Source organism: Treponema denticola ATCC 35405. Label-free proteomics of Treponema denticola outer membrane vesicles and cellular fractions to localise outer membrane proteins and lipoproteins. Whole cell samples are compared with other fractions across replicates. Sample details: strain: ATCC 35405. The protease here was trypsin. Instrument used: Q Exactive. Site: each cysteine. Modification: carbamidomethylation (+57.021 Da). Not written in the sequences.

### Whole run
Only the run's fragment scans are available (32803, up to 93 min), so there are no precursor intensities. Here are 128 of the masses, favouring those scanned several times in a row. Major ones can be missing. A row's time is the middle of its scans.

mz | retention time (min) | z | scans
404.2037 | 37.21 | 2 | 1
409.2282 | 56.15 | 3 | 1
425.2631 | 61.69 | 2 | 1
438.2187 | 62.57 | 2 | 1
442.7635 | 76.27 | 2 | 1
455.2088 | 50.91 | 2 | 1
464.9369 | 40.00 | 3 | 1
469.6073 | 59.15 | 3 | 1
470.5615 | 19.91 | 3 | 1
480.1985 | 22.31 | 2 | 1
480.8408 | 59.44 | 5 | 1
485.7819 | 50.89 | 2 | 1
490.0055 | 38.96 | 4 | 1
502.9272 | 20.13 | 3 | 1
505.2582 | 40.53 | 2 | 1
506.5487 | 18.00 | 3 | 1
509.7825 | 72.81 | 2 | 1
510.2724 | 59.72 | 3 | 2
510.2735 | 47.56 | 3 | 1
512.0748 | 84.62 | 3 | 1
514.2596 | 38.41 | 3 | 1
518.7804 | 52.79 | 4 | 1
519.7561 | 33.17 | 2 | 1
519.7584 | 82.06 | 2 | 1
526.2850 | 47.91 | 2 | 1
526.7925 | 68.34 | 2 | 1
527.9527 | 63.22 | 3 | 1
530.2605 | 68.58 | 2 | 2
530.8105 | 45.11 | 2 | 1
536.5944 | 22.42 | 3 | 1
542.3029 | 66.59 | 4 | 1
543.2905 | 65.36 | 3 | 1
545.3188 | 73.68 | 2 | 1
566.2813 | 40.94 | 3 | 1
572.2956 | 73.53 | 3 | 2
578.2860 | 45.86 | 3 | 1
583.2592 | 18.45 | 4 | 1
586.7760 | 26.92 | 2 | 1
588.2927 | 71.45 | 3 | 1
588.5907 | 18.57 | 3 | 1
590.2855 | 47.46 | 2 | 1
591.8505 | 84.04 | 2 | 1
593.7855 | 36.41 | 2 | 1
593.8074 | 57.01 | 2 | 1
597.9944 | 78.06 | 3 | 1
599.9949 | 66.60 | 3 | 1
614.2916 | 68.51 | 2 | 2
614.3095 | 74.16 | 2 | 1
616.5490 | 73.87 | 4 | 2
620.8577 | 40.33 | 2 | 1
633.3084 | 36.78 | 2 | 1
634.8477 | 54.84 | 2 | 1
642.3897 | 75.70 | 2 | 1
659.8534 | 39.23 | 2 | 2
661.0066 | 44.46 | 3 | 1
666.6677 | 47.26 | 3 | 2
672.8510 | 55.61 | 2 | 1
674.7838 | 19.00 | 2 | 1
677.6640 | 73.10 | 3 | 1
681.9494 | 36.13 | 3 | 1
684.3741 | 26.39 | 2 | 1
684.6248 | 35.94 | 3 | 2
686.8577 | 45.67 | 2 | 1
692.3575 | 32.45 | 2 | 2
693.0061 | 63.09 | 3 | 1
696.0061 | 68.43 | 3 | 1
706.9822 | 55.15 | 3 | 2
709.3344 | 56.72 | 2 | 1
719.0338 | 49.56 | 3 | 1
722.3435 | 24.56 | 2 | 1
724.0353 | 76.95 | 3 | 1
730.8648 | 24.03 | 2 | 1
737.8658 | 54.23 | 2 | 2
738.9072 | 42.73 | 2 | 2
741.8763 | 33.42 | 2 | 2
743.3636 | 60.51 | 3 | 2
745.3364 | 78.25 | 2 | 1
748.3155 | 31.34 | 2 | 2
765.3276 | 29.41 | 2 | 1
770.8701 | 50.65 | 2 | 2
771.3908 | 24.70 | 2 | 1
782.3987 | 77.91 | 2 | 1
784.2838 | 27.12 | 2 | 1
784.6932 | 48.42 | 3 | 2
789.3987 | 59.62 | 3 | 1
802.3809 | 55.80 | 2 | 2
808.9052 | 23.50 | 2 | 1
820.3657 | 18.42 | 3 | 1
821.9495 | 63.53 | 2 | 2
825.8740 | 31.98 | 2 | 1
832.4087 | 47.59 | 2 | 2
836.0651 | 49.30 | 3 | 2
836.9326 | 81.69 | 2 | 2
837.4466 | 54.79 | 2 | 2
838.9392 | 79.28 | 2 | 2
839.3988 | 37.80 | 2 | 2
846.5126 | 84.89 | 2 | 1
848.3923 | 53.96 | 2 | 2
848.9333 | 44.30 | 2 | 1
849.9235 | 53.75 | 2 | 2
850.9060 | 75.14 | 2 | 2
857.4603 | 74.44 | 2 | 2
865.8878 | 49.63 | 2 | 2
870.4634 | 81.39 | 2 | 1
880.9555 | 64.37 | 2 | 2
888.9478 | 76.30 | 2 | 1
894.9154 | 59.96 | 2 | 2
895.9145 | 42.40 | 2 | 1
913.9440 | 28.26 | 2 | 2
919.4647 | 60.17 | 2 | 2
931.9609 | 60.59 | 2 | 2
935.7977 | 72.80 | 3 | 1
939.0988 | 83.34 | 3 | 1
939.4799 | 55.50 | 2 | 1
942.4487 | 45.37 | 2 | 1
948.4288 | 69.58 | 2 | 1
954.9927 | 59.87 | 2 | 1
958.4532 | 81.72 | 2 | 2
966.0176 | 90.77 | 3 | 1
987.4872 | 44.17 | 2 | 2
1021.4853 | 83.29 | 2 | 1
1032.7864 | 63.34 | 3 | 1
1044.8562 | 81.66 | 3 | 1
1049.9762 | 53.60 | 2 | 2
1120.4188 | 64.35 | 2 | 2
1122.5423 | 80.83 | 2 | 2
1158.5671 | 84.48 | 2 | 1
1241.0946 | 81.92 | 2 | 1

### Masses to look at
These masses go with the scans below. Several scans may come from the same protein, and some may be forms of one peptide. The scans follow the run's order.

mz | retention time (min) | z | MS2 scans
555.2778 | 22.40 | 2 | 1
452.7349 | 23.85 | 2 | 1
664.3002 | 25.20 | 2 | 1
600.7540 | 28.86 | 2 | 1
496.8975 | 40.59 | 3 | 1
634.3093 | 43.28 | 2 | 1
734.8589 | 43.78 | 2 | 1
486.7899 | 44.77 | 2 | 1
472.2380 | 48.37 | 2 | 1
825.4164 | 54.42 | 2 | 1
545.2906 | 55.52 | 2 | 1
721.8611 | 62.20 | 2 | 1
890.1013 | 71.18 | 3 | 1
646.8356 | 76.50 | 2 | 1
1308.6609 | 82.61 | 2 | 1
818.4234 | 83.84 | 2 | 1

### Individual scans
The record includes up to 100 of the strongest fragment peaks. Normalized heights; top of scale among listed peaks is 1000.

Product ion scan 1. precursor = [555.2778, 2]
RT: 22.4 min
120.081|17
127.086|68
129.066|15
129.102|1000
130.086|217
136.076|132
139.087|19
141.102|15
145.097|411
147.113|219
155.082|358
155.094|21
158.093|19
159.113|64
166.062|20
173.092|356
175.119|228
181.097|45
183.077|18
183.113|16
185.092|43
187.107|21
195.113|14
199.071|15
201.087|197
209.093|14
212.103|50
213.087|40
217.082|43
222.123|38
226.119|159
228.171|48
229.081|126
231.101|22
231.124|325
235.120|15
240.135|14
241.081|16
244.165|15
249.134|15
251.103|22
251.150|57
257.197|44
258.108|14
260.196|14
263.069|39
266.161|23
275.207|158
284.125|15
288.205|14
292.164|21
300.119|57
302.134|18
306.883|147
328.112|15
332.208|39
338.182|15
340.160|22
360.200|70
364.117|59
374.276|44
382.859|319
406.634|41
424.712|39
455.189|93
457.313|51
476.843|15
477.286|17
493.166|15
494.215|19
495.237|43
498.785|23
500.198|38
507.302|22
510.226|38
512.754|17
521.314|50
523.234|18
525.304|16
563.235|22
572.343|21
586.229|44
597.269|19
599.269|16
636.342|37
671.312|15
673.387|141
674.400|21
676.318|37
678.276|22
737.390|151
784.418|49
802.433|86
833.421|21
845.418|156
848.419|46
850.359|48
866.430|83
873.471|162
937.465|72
What each peak is: 129.10 y(1)-H2O, 145.10 a(2), 155.08 b(2)-H2O, 173.09 b(2), 147.11 y(1), 130.09 y(1)-NH3, 873.47 y(8)-CH4SO, 226.12 b(3)-H2O, 275.21 y(2), 737.39 y(6), 673.39 y(6)-CH4SO, 802.43 y(7)-CH4SO, 866.43 y(7), 937.47 y(8), 364.12 internal TDM[+15.9949], 457.31 y(4)-CH4SO, 521.31 y(4), 848.42 y(7)-H2O, 374.28 y(3), 257.20 y(2)-H2O, 424.71 y(7)-H2O(2+), 636.34 y(5), 572.34 y(5)-CH4SO, 302.13 internal TAE, 284.13 internal TAE-H2O
Top candidate: ATAETDM[+15.9949]VKK (99%)

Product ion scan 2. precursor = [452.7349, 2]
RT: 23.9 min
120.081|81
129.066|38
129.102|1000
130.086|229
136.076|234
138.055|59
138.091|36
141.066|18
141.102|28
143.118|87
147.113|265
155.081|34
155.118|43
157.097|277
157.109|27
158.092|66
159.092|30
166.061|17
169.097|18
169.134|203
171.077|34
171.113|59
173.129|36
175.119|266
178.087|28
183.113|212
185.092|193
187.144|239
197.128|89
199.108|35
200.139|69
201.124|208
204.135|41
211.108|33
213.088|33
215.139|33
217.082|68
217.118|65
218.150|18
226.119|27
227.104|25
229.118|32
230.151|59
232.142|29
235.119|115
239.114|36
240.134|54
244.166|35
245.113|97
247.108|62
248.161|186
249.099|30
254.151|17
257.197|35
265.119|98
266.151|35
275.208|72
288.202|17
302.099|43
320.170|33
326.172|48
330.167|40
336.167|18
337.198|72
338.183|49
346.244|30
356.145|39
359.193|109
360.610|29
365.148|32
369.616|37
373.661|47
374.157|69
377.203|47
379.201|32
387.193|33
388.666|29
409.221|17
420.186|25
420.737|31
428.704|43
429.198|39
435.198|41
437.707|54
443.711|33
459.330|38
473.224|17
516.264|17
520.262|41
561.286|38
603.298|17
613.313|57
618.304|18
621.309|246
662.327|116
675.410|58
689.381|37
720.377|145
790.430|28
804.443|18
What each peak is: 129.10 y(1)-H2O, 157.10 a(2), 147.11 y(1), 621.31 y(5), 130.09 y(1)-NH3, 185.09 b(2), 248.16 y(2), 720.38 y(6), 359.19 y(3)-H2O, 374.16 internal TE[+14.0157]E, 230.15 y(2)-H2O, 377.20 y(3), 520.26 y(4), 356.15 internal TE[+14.0157]E-H2O, 266.15 b(3)-H2O, 603.30 y(5)-H2O, 473.22 internal VTE[+14.0157]E, 409.22 y(7)(2+)
Top candidate: SPVTE[+14.0157]ETK (90%)

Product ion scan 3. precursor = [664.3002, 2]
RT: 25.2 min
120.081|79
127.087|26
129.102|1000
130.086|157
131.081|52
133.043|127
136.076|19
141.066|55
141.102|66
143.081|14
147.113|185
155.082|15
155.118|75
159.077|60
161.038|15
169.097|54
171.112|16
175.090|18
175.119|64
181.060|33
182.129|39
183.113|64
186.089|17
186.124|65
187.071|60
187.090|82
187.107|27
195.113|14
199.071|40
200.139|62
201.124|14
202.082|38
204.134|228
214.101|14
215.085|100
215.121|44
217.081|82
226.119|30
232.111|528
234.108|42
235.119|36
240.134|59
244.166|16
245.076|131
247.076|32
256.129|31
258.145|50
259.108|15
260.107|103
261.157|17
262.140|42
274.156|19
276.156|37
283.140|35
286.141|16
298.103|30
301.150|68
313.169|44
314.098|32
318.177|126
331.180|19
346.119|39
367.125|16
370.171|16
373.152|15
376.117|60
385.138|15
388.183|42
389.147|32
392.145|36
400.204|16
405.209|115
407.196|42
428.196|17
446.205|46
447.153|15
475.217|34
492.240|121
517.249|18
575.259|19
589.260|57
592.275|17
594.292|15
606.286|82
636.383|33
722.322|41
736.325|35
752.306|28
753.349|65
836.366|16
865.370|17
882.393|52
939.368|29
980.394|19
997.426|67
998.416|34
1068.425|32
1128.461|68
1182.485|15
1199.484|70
What each peak is: 129.10 y(1)-H2O, 204.13 y(2), 147.11 y(1), 130.09 y(1)-NH3, 318.18 y(3), 492.24 y(5), 405.21 y(4), 606.29 y(6), 120.08 imm F, 1199.48 y(11), 301.15 y(3)-NH3, 1128.46 y(10), 997.43 y(9), 186.12 y(2)-H2O, 753.35 y(7), 183.11 b(2)-NH3, 200.14 b(2), 376.12 internal MDE, 589.26 y(6)-NH3, 882.39 y(8), 446.21 b(4), 313.17 b(3)-H2O, 388.18 y(4)-NH3, 722.32 b(6), 182.13 b(2)-H2O, 392.15 internal DEF, 736.33 y(7)-NH3, 475.22 y(5)-NH3, 187.11 y(2)-NH3, 575.26 b(5), 980.39 y(9)-NH3, 331.18 b(3), 428.20 b(4)-H2O, 865.37 y(8)-NH3, 836.37 b(7), 1182.49 y(11)-NH3, 447.15 internal AMDE
Top candidate: KAMDEFNSSNGK (99%)
Likely co-fragmented peptide: CVEADCGQMEK (2+, m/z 663.76): 260.11 b(2), 276.16 y(2), 389.15 b(3), 407.20 y(3), 592.28 y(5), 752.31 y(6)

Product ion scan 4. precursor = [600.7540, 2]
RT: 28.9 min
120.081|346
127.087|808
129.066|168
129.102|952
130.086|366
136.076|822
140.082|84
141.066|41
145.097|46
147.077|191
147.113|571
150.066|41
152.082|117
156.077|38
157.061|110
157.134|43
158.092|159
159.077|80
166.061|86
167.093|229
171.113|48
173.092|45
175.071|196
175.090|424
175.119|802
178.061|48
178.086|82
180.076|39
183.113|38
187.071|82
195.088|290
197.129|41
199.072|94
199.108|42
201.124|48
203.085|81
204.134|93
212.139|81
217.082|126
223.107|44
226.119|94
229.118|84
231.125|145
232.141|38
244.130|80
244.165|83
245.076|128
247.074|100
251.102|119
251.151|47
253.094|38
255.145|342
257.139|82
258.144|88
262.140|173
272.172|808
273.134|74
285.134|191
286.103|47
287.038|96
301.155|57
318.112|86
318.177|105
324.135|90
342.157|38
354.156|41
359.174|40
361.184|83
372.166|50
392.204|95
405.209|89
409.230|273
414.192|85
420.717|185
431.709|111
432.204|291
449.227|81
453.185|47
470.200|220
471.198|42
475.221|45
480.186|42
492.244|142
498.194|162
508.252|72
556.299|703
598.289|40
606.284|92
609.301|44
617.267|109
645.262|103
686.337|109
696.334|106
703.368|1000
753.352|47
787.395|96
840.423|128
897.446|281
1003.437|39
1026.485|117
What each peak is: 129.10 y(1)-H2O, 147.11 y(1), 175.09 a(2), 130.09 y(1)-NH3, 120.08 imm F, 492.24 y(5), 318.18 y(3), 204.13 y(2), 606.28 y(6), 405.21 y(4), 318.11 b(3), 203.09 b(2), 753.35 y(7)
Top candidate: AMDEFNSSNGK selected as M+1 (98%)

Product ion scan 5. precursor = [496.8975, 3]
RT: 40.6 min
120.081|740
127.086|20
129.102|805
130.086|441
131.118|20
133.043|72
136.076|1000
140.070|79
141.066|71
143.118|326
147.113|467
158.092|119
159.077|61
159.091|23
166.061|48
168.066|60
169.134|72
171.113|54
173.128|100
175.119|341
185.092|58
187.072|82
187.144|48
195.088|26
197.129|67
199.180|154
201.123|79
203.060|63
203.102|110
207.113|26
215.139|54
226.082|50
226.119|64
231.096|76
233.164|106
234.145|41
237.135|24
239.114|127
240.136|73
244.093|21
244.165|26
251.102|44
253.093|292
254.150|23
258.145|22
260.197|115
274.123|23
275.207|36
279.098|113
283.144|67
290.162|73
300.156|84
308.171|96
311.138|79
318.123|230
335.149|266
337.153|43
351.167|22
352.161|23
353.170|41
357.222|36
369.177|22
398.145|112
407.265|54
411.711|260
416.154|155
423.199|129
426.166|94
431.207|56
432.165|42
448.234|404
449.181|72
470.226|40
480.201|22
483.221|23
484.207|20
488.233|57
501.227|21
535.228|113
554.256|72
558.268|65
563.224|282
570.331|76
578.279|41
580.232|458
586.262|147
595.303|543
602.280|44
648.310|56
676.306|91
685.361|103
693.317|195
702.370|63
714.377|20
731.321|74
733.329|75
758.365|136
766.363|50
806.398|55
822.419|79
What each peak is: 136.08 imm Y, 120.08 imm F, 595.30 y(4), 448.23 y(3), 175.12 y(1), 335.15 y(2), 318.12 y(2)-NH3, 758.37 y(5), 158.09 y(1)-NH3, 203.10 a(2), 231.10 b(2), 731.32 b(6), 133.04 imm C(cam), 488.23 b(4), 431.21 y(3)-NH3, 602.28 b(5), 578.28 y(4)-NH3, 470.23 b(4)-H2O, 501.23 y(7)(2+)
Top candidate: TEKENEYFLCR (99%)

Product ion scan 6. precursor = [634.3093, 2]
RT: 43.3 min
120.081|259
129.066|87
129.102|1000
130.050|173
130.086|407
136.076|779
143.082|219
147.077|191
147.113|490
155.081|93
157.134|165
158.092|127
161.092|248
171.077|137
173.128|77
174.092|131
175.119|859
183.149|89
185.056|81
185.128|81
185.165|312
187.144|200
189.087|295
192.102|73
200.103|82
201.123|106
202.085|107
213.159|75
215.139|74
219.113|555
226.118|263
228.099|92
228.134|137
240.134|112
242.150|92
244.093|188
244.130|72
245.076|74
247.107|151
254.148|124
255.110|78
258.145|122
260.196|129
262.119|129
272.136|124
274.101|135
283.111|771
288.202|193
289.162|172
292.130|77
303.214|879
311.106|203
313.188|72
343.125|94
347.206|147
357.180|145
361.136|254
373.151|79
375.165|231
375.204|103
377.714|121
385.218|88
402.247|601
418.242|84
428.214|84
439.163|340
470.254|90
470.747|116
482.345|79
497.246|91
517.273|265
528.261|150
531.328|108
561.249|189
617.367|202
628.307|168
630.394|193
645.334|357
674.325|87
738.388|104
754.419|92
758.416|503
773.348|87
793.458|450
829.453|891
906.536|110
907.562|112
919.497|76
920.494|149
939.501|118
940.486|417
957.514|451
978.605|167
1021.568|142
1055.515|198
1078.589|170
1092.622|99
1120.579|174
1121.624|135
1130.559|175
What each peak is: 829.45 y(7), 175.12 y(1), 136.08 imm Y, 283.11 a(2), 402.25 y(3), 758.42 y(6), 957.51 y(8), 940.49 y(8)-NH3, 645.33 y(5), 439.16 b(3), 517.27 y(4), 375.17 b(3)-CH4SO, 311.11 b(2), 1120.58 y(9), 289.16 y(2), 628.31 y(5)-NH3, 247.11 b(2)-CH4SO, 158.09 y(1)-NH3, 272.14 y(2)-NH3, 939.50 y(8)-H2O, 470.75 y(8)-NH3(2+), 470.25 y(8)-H2O(2+), 385.22 y(3)-NH3, 428.21 internal ALQD, 313.19 internal QAL
Top candidate: M[+15.9949]YQALQDINR (99%)

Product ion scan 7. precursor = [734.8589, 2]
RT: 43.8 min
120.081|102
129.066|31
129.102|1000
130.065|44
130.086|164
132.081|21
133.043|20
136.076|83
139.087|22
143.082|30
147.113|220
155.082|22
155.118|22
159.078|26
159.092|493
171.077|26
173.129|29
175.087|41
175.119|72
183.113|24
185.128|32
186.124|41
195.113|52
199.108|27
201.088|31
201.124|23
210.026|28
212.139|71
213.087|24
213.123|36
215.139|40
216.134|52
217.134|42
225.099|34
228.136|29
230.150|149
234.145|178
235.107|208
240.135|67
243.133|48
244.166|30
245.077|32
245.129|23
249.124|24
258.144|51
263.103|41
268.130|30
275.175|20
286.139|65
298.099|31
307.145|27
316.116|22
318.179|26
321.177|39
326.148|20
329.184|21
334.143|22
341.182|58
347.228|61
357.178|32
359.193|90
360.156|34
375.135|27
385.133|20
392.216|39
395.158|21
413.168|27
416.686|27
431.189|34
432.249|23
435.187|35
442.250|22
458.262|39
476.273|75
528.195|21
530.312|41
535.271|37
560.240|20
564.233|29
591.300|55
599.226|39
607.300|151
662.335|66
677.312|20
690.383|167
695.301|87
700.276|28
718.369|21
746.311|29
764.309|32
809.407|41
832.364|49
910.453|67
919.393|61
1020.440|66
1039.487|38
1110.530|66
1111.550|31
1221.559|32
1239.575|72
What each peak is: 129.10 y(1)-H2O, 147.11 y(1), 234.15 y(2), 130.09 y(1)-NH3, 230.15 b(2), 120.08 imm F, 359.19 b(3), 476.27 y(4), 1239.58 y(11), 212.14 b(2)-H2O, 910.45 y(8), 1110.53 y(10), 662.34 y(6), 347.23 y(3), 341.18 b(3)-H2O, 591.30 y(5), 216.13 y(2)-H2O, 809.41 y(7), 458.26 y(4)-H2O, 1039.49 y(9), 213.12 b(2)-NH3, 435.19 internal TFAD, 1221.56 y(11)-H2O, 316.12 internal ADE, 334.14 internal FAD, 329.18 internal KEA
Top candidate: TKEAETFADELSK (99%)

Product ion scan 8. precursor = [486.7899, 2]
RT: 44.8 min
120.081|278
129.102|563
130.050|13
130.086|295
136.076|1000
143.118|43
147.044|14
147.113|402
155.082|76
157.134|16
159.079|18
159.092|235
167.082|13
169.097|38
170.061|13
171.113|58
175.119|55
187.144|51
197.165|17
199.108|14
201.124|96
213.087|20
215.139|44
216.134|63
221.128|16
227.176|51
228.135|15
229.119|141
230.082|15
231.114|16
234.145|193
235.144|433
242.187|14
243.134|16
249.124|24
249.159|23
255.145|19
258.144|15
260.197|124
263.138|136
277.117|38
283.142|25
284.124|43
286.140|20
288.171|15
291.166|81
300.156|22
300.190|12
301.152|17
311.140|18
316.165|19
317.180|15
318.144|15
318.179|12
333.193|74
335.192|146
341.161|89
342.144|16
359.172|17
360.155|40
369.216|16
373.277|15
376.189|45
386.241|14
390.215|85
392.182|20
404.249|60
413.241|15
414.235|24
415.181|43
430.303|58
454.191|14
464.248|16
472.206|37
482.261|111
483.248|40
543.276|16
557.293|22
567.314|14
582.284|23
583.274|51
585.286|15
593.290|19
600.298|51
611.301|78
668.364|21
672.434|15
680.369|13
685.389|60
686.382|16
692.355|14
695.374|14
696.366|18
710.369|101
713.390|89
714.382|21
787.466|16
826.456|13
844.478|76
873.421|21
What each peak is: 129.10 y(1)-H2O, 147.11 y(1), 130.09 y(1)-NH3, 263.14 b(5)-H2O(2+), 260.20 y(2), 713.39 b(7), 844.48 y(8), 685.39 a(7), 430.30 y(4), 583.27 b(6)-NH3, 600.30 b(6), 284.12 b(3)-NH3, 415.18 internal GDLE, 169.10 b(2)-NH3, 283.14 b(3)-H2O, 414.24 b(4), 582.28 b(6)-H2O, 300.16 internal LEG, 286.14 internal GDL, 696.37 b(7)-NH3, 301.15 b(3), 543.28 b(5), 787.47 y(7), 672.43 y(6), 413.24 internal LEGI, 373.28 y(3), 695.37 b(7)-H2O, 386.24 a(4), 242.19 y(2)-H2O, 199.11 b(4)-NH3(2+), 826.46 b(8)
Top candidate: KGDLEGILK (99%)

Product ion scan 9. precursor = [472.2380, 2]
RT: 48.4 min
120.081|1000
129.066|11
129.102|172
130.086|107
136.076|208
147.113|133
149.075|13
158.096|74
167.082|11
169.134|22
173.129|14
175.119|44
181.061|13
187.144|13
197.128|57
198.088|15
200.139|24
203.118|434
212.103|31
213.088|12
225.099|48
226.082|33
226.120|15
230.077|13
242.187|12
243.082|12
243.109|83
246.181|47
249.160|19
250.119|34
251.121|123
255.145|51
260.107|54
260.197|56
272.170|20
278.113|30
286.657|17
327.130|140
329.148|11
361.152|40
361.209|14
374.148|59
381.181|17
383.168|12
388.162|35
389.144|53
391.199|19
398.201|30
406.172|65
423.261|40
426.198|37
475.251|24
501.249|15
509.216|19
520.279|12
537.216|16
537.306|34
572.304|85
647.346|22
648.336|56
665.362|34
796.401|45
What each peak is: 120.08 imm F, 136.08 imm Y, 129.10 y(1)-H2O, 147.11 y(1), 251.12 a(2), 130.09 y(1)-NH3, 243.11 internal QN, 406.17 internal QNY, 374.15 internal MQN, 260.20 y(2), 648.34 y(5)-NH3, 260.11 internal MQ, 796.40 y(6), 423.26 y(3), 665.36 y(5), 250.12 internal NY-CO, 537.31 y(4), 278.11 internal NY, 391.20 internal NYL, 537.22 internal MQNY, 520.28 y(4)-NH3, 242.19 y(2)-H2O
Top candidate: FMQNYLK (99%)

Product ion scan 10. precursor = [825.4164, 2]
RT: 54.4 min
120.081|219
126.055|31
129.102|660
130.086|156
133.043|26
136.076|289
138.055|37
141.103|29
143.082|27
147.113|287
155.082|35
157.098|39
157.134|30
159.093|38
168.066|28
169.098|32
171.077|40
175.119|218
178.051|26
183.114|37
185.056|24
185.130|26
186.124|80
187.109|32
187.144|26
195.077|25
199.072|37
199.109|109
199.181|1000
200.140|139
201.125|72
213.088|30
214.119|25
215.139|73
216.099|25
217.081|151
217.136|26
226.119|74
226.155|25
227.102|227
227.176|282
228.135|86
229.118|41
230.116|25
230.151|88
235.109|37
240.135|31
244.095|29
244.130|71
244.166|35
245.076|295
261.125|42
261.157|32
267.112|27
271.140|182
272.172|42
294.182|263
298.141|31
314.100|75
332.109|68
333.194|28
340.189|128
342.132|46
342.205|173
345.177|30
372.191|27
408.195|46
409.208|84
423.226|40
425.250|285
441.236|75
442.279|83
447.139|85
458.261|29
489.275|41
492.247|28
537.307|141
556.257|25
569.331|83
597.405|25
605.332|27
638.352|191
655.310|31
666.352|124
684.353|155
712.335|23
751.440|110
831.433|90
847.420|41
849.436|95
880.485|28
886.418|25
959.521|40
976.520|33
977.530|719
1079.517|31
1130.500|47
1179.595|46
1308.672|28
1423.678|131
What each peak is: 199.18 a(2), 977.53 y(8), 129.10 y(1)-H2O, 245.08 internal DE, 147.11 y(1), 227.18 b(2), 294.18 y(2), 227.10 internal PE, 120.08 imm F, 638.35 y(5), 342.21 b(3), 130.09 y(1)-NH3, 217.08 internal ES, 537.31 y(4), 1423.68 y(12), 340.19 internal PEL, 751.44 y(6), 199.11 internal PE-CO, 230.15 internal TK, 447.14 internal DESD, 409.21 y(3), 569.33 internal PELTK, 441.24 internal PELT, 314.10 internal DES-H2O, 215.14 internal LT, 201.13 internal ID-CO, 244.13 internal KD, 332.11 internal DES, 342.13 internal DPE, 1179.60 y(10), 229.12 internal ID, 489.28 y(8)(2+), 959.52 y(8)-H2O, 199.07 internal ES-H2O, 345.18 internal TKD, 213.09 internal DP, 458.26 internal LTKD, 492.25 internal TKDF, 880.49 y(7), 187.14 internal LT-CO, 712.34 y(12)(2+)
Top candidate: LIDESDPELTKDFK (99%)

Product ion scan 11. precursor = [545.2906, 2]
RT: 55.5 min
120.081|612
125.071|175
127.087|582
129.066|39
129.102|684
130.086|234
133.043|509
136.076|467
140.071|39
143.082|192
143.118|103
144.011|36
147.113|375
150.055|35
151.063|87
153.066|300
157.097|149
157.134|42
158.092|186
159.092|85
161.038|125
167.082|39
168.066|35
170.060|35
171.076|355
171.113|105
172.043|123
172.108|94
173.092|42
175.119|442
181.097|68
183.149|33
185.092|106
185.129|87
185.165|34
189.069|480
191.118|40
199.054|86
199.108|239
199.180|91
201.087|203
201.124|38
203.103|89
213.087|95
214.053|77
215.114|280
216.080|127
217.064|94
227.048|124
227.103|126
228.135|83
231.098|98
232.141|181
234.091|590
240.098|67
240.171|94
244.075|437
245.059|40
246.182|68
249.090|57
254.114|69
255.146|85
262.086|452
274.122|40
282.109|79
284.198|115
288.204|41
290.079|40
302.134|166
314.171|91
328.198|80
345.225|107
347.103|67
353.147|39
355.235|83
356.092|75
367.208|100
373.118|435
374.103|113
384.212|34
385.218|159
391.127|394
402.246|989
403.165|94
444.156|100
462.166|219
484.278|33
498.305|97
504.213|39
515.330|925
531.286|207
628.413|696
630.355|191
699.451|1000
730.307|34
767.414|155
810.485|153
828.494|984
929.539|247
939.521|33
What each peak is: 699.45 y(7), 402.25 y(4), 828.49 y(8), 515.33 y(5), 628.41 y(6), 234.09 a(2), 133.04 a(1), 262.09 b(2), 175.12 y(1), 244.08 b(2)-H2O, 373.12 b(3)-H2O, 391.13 b(3), 215.11 y(2)-NH3, 929.54 y(9), 462.17 b(4), 201.09 internal EA, 158.09 y(1)-NH3, 232.14 y(2), 302.13 internal TEA, 385.22 y(4)-NH3, 810.49 y(8)-H2O, 284.20 internal LIG, 345.23 y(3), 171.11 internal IG, 143.12 internal IG-CO, 444.16 b(4)-H2O, 231.10 internal TE, 498.31 y(5)-NH3, 213.09 internal TE-H2O, 314.17 internal EAL, 203.10 internal TE-CO, 185.13 internal AL, 228.14 internal GLG, 355.24 internal ALIG, 328.20 y(3)-NH3, 157.13 internal AL-CO, 173.09 internal EA-CO
Top candidate: CTEALIGLGR (99%)

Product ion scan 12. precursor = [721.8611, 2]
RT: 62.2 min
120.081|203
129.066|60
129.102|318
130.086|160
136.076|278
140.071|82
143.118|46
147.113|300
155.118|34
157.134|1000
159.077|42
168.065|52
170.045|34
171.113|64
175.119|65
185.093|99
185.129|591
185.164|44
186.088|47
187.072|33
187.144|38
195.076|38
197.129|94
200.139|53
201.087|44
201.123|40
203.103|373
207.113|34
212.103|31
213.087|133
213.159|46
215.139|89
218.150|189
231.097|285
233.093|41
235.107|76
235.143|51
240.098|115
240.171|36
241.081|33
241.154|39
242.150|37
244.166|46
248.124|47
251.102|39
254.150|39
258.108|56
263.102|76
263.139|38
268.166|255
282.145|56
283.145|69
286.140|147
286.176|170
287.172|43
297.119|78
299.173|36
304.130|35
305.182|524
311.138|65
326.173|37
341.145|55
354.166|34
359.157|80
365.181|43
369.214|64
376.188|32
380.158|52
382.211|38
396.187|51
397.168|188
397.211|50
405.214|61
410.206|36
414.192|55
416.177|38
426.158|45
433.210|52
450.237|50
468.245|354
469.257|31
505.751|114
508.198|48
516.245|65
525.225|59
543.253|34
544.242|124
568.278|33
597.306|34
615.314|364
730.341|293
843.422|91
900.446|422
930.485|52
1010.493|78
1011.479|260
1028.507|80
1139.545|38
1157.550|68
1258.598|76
What each peak is: 157.13 a(2), 185.13 b(2), 305.18 y(3), 900.45 y(8), 203.10 internal TE-CO, 615.31 y(5), 468.25 y(4), 129.10 y(1)-H2O, 147.11 y(1), 730.34 y(6), 231.10 internal TE, 136.08 imm Y, 1011.48 y(9)-NH3, 268.17 b(3)-H2O, 120.08 imm F, 218.15 y(2), 286.18 b(3), 130.09 y(1)-NH3, 286.14 internal GLD, 213.09 internal TE-H2O, 240.10 internal EQ-H2O, 505.75 y(9)-H2O(2+), 197.13 internal LT-H2O, 843.42 y(7), 215.14 internal LT, 1028.51 y(9), 359.16 internal TEQ, 1010.49 y(9)-H2O, 235.11 internal DF-CO, 1258.60 y(11), 263.10 internal DF, 283.15 internal FY-CO, 1157.55 y(10), 311.14 internal FY, 171.11 internal GL, 258.11 internal EQ, 341.15 internal TEQ-H2O, 200.14 y(2)-H2O, 433.21 internal GLDF, 397.21 b(4)-H2O, 450.24 y(4)-H2O, 186.09 internal QG, 143.12 internal GL-CO, 287.17 y(3)-H2O, 159.08 internal SA, 233.09 internal YS-H2O, 201.12 y(2)-NH3, 251.10 internal YS, 1139.55 y(10)-H2O, 187.14 internal LT-CO, 416.18 internal TEQG, 299.17 internal QGL, 597.31 y(5)-H2O, 376.19 internal LDF
Top candidate: ALTEQGLDFYSAK (99%)

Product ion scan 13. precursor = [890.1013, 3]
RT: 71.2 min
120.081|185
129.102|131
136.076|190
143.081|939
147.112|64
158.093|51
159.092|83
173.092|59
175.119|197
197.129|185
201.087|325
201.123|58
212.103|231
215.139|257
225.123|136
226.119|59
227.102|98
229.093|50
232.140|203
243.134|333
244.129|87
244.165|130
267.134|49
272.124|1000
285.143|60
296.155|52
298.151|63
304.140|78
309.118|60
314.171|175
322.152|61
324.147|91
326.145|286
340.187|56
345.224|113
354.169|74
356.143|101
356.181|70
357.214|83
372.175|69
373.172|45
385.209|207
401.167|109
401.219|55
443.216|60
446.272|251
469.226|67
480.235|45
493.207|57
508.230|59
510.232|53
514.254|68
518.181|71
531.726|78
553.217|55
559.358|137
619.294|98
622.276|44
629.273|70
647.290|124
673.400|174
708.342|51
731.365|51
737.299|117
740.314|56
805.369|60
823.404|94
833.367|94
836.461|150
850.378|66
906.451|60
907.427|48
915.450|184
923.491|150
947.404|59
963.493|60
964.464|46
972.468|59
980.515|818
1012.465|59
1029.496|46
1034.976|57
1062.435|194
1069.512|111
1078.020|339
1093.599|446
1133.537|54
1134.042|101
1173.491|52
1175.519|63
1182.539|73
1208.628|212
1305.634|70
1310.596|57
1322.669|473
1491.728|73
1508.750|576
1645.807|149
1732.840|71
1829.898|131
What each peak is: 272.12 b(3), 143.08 b(2), 980.52 y(9), 1508.75 y(13), 1322.67 y(12), 1093.60 y(10), 1078.02 y(19)(2+), 243.13 internal EL, 201.09 internal AE, 326.15 internal PNN, 215.14 internal LT, 446.27 y(4), 212.10 internal PN, 1208.63 y(11), 385.21 b(4), 232.14 y(2), 175.12 y(1), 136.08 imm Y, 197.13 internal LT-H2O, 915.45 y(16)(2+), 314.17 internal AEL, 673.40 y(6), 836.46 y(7), 923.49 y(8), 1645.81 y(14), 559.36 y(5), 225.12 internal EL-H2O, 1829.90 y(16), 647.29 internal PNNPSH, 737.30 internal PSHWND, 345.22 y(3), 1069.51 y(19)-NH3(2+), 1134.04 y(20)-H2O(2+) isotope, 227.10 internal EP, 823.40 y(14)(2+), 324.15 internal HW, 244.13 a(3), 159.09 imm W, 357.21 a(4), 304.14 internal PSH-H2O, 354.17 internal ELE-H2O, 1491.73 y(13)-NH3, 1732.84 y(15), 1305.63 y(12)-NH3, 372.18 internal ELE, 514.25 b(5), 469.23 internal ELEP, 322.15 internal PSH, 443.22 internal AELE, 963.49 y(9)-NH3, 173.09 internal AE-CO, 508.23 internal PSHW, 972.47 y(17)(2+), 340.19 internal LEP, 553.22 internal HWND, 1133.54 y(20)-H2O(2+), 510.23 internal PNNPS, 158.09 y(1)-NH3, 229.09 internal NN, 1029.50 y(18)(2+), 373.17 internal DIGS, 622.28 internal PSHWN
Top candidate: AAELEPNNPSHWNDIGSYNLTIGR (90%)

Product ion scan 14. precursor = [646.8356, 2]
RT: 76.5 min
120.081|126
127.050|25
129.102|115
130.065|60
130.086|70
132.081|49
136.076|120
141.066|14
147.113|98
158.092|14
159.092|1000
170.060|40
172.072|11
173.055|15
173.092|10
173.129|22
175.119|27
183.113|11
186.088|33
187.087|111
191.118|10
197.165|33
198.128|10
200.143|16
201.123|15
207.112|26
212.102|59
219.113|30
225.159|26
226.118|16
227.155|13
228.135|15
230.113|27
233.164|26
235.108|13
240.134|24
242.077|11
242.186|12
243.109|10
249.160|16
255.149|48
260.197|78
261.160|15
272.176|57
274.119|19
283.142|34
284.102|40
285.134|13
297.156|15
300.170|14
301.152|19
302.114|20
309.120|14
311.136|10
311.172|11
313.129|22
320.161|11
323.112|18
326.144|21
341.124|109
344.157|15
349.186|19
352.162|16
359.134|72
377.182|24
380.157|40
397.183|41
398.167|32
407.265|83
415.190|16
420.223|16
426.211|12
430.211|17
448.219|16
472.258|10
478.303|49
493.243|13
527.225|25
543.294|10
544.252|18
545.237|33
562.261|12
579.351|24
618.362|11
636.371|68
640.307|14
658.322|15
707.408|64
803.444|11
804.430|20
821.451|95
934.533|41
What each peak is: 159.09 imm W, 120.08 imm F, 129.10 y(1)-H2O, 341.12 b(3)-H2O, 147.11 y(1), 821.45 y(8), 407.27 y(3), 260.20 y(2), 359.13 b(3), 130.09 y(1)-NH3, 636.37 y(6), 707.41 y(7), 212.10 internal AGT-H2O, 272.18 internal WL-CO, 478.30 y(4), 934.53 y(9), 186.09 internal NA, 219.11 internal AF, 230.11 internal AGT, 233.16 internal FL-CO, 377.18 internal GTAF, 579.35 y(5), 804.43 y(8)-NH3, 302.11 internal DW, 274.12 internal DW-CO, 301.15 internal AGTA, 261.16 internal FL, 173.06 b(2), 344.16 internal NAGT, 228.14 internal LN, 158.09 internal NA-CO, 300.17 internal WL, 242.19 y(2)-H2O, 803.44 y(8)-H2O, 618.36 y(6)-H2O, 320.16 internal TAF, 173.09 internal TA, 243.11 internal NAG, 191.12 internal AF-CO
Top candidate: GDWLNAGTAFLK (99%)

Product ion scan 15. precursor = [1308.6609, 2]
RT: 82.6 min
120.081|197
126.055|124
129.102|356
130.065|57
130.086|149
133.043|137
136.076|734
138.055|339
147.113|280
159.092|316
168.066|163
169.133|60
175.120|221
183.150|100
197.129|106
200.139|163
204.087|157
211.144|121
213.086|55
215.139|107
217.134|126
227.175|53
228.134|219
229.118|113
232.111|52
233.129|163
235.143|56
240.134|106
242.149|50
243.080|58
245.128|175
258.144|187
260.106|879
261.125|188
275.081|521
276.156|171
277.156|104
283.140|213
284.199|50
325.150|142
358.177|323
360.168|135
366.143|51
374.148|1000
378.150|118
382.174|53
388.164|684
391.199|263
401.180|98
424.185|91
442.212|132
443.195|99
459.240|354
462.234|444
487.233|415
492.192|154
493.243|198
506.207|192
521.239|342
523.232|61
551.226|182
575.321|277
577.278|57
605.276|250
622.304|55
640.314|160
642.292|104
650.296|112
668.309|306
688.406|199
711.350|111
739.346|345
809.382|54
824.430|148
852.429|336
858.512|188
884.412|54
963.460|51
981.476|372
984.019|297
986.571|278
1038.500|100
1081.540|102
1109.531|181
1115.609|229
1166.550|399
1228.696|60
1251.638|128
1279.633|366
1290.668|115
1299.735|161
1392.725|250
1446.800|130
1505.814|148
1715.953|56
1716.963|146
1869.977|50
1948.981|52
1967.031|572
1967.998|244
What each peak is: 374.15 b(3), 260.11 b(2), 136.08 imm Y, 388.16 internal CNL, 1967.03 y(17), 462.23 y(3), 487.23 b(4), 129.10 y(1)-H2O, 459.24 a(4), 739.35 internal PPYYFA, 521.24 internal YPPY, 358.18 internal YPP, 159.09 imm W, 668.31 internal PPYYF, 984.02 y(17)(2+), 147.11 y(1), 986.57 y(9), 575.32 y(4), 391.20 internal NLY, 1115.61 y(10), 688.41 y(5), 120.08 imm F, 858.51 y(7), 258.14 y(2)-H2O, 551.23 internal CNLY, 276.16 y(2), 1299.74 y(12), 130.09 y(1)-NH3, 133.04 imm C(cam), 1446.80 y(13), 650.30 b(5), 642.29 internal PYYFA, 424.19 internal PYY, 1228.70 y(11), 622.30 a(5), 382.17 internal YFA, 232.11 a(2), 1869.98 y(16), 242.15 internal AGI, 284.20 internal GIL
Top candidate: VCNLYPPYYFALEGAGILLWEK (99%)

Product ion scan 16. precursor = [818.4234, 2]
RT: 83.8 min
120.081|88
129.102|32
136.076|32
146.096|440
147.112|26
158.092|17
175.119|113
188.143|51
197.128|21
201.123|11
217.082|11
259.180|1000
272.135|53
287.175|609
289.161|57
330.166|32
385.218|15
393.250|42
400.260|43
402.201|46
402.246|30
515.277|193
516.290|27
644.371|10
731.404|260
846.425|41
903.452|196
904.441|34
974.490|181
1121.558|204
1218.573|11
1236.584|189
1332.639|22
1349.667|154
What each peak is: 259.18 a(2), 287.18 b(2), 731.40 y(6), 1121.56 y(10), 903.45 y(8), 1236.58 y(11), 974.49 y(9), 1349.67 y(12), 175.12 y(1), 120.08 imm F, 289.16 y(2), 272.14 y(2)-NH3, 400.26 b(3), 846.43 y(7), 330.17 internal SEL, 402.25 y(3), 1332.64 y(12)-NH3, 158.09 y(1)-NH3, 385.22 y(3)-NH3, 217.08 internal SE, 1218.57 y(11)-H2O, 644.37 y(5)
Top candidate: [+26.0157]-LFIDFAGDSELINR (80%) or anything else (20%)

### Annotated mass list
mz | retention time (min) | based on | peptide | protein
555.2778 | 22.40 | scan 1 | ATAETDM[+15.9949]VKK | Lipoprotein, putative (Q73P07)
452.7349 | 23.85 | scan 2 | SPVTE[+14.0157]ETK | Lipoprotein, putative (Q73P07)
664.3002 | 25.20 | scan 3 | KAMDEFNSSNGK | Lipoprotein, putative (Q73P07)
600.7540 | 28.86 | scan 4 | AMDEFNSSNGK selected as M+1 | Lipoprotein, putative (Q73P07)
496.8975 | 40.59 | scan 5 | TEKENEYFLCR | Lipoprotein, putative (Q73P07)
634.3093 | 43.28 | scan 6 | M[+15.9949]YQALQDINR | Lipoprotein, putative (Q73P07)
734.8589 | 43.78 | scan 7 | TKEAETFADELSK | Lipoprotein, putative (Q73P07)
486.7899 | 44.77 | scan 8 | KGDLEGILK | Lipoprotein, putative (Q73P07)
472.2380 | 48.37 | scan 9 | FMQNYLK | Lipoprotein, putative (Q73P07)
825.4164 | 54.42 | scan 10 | LIDESDPELTKDFK | Lipoprotein, putative (Q73P07)
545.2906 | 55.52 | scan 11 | CTEALIGLGR | Lipoprotein, putative (Q73P07)
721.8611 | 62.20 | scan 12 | ALTEQGLDFYSAK | Lipoprotein, putative (Q73P07)
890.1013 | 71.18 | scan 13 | AAELEPNNPSHWNDIGSYNLTIGR | Lipoprotein, putative (Q73P07)
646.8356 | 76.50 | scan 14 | GDWLNAGTAFLK | Lipoprotein, putative (Q73P07)
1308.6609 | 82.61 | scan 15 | VCNLYPPYYFALEGAGILLWEK | Lipoprotein, putative (Q73P07)
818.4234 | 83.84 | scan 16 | [+26.0157]-LFIDFAGDSELINR (uncertain) | Lipoprotein, putative (Q73P07), if the peptide is right

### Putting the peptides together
- Scans 1, 2, 3, 4, 5, 6, 7, 8, 9, 10, 11, 12, 13, 14 and 15: 15 peptides of Lipoprotein, putative (TDE_0993, Q73P07). These scans cover residues 32-39, 63-85, 100-112, 154-166, 185-194, 236-269, 314-347, 378-384, 389-399, 414-423 and 466-477 of its 477 residues. Scan 16 may belong here too.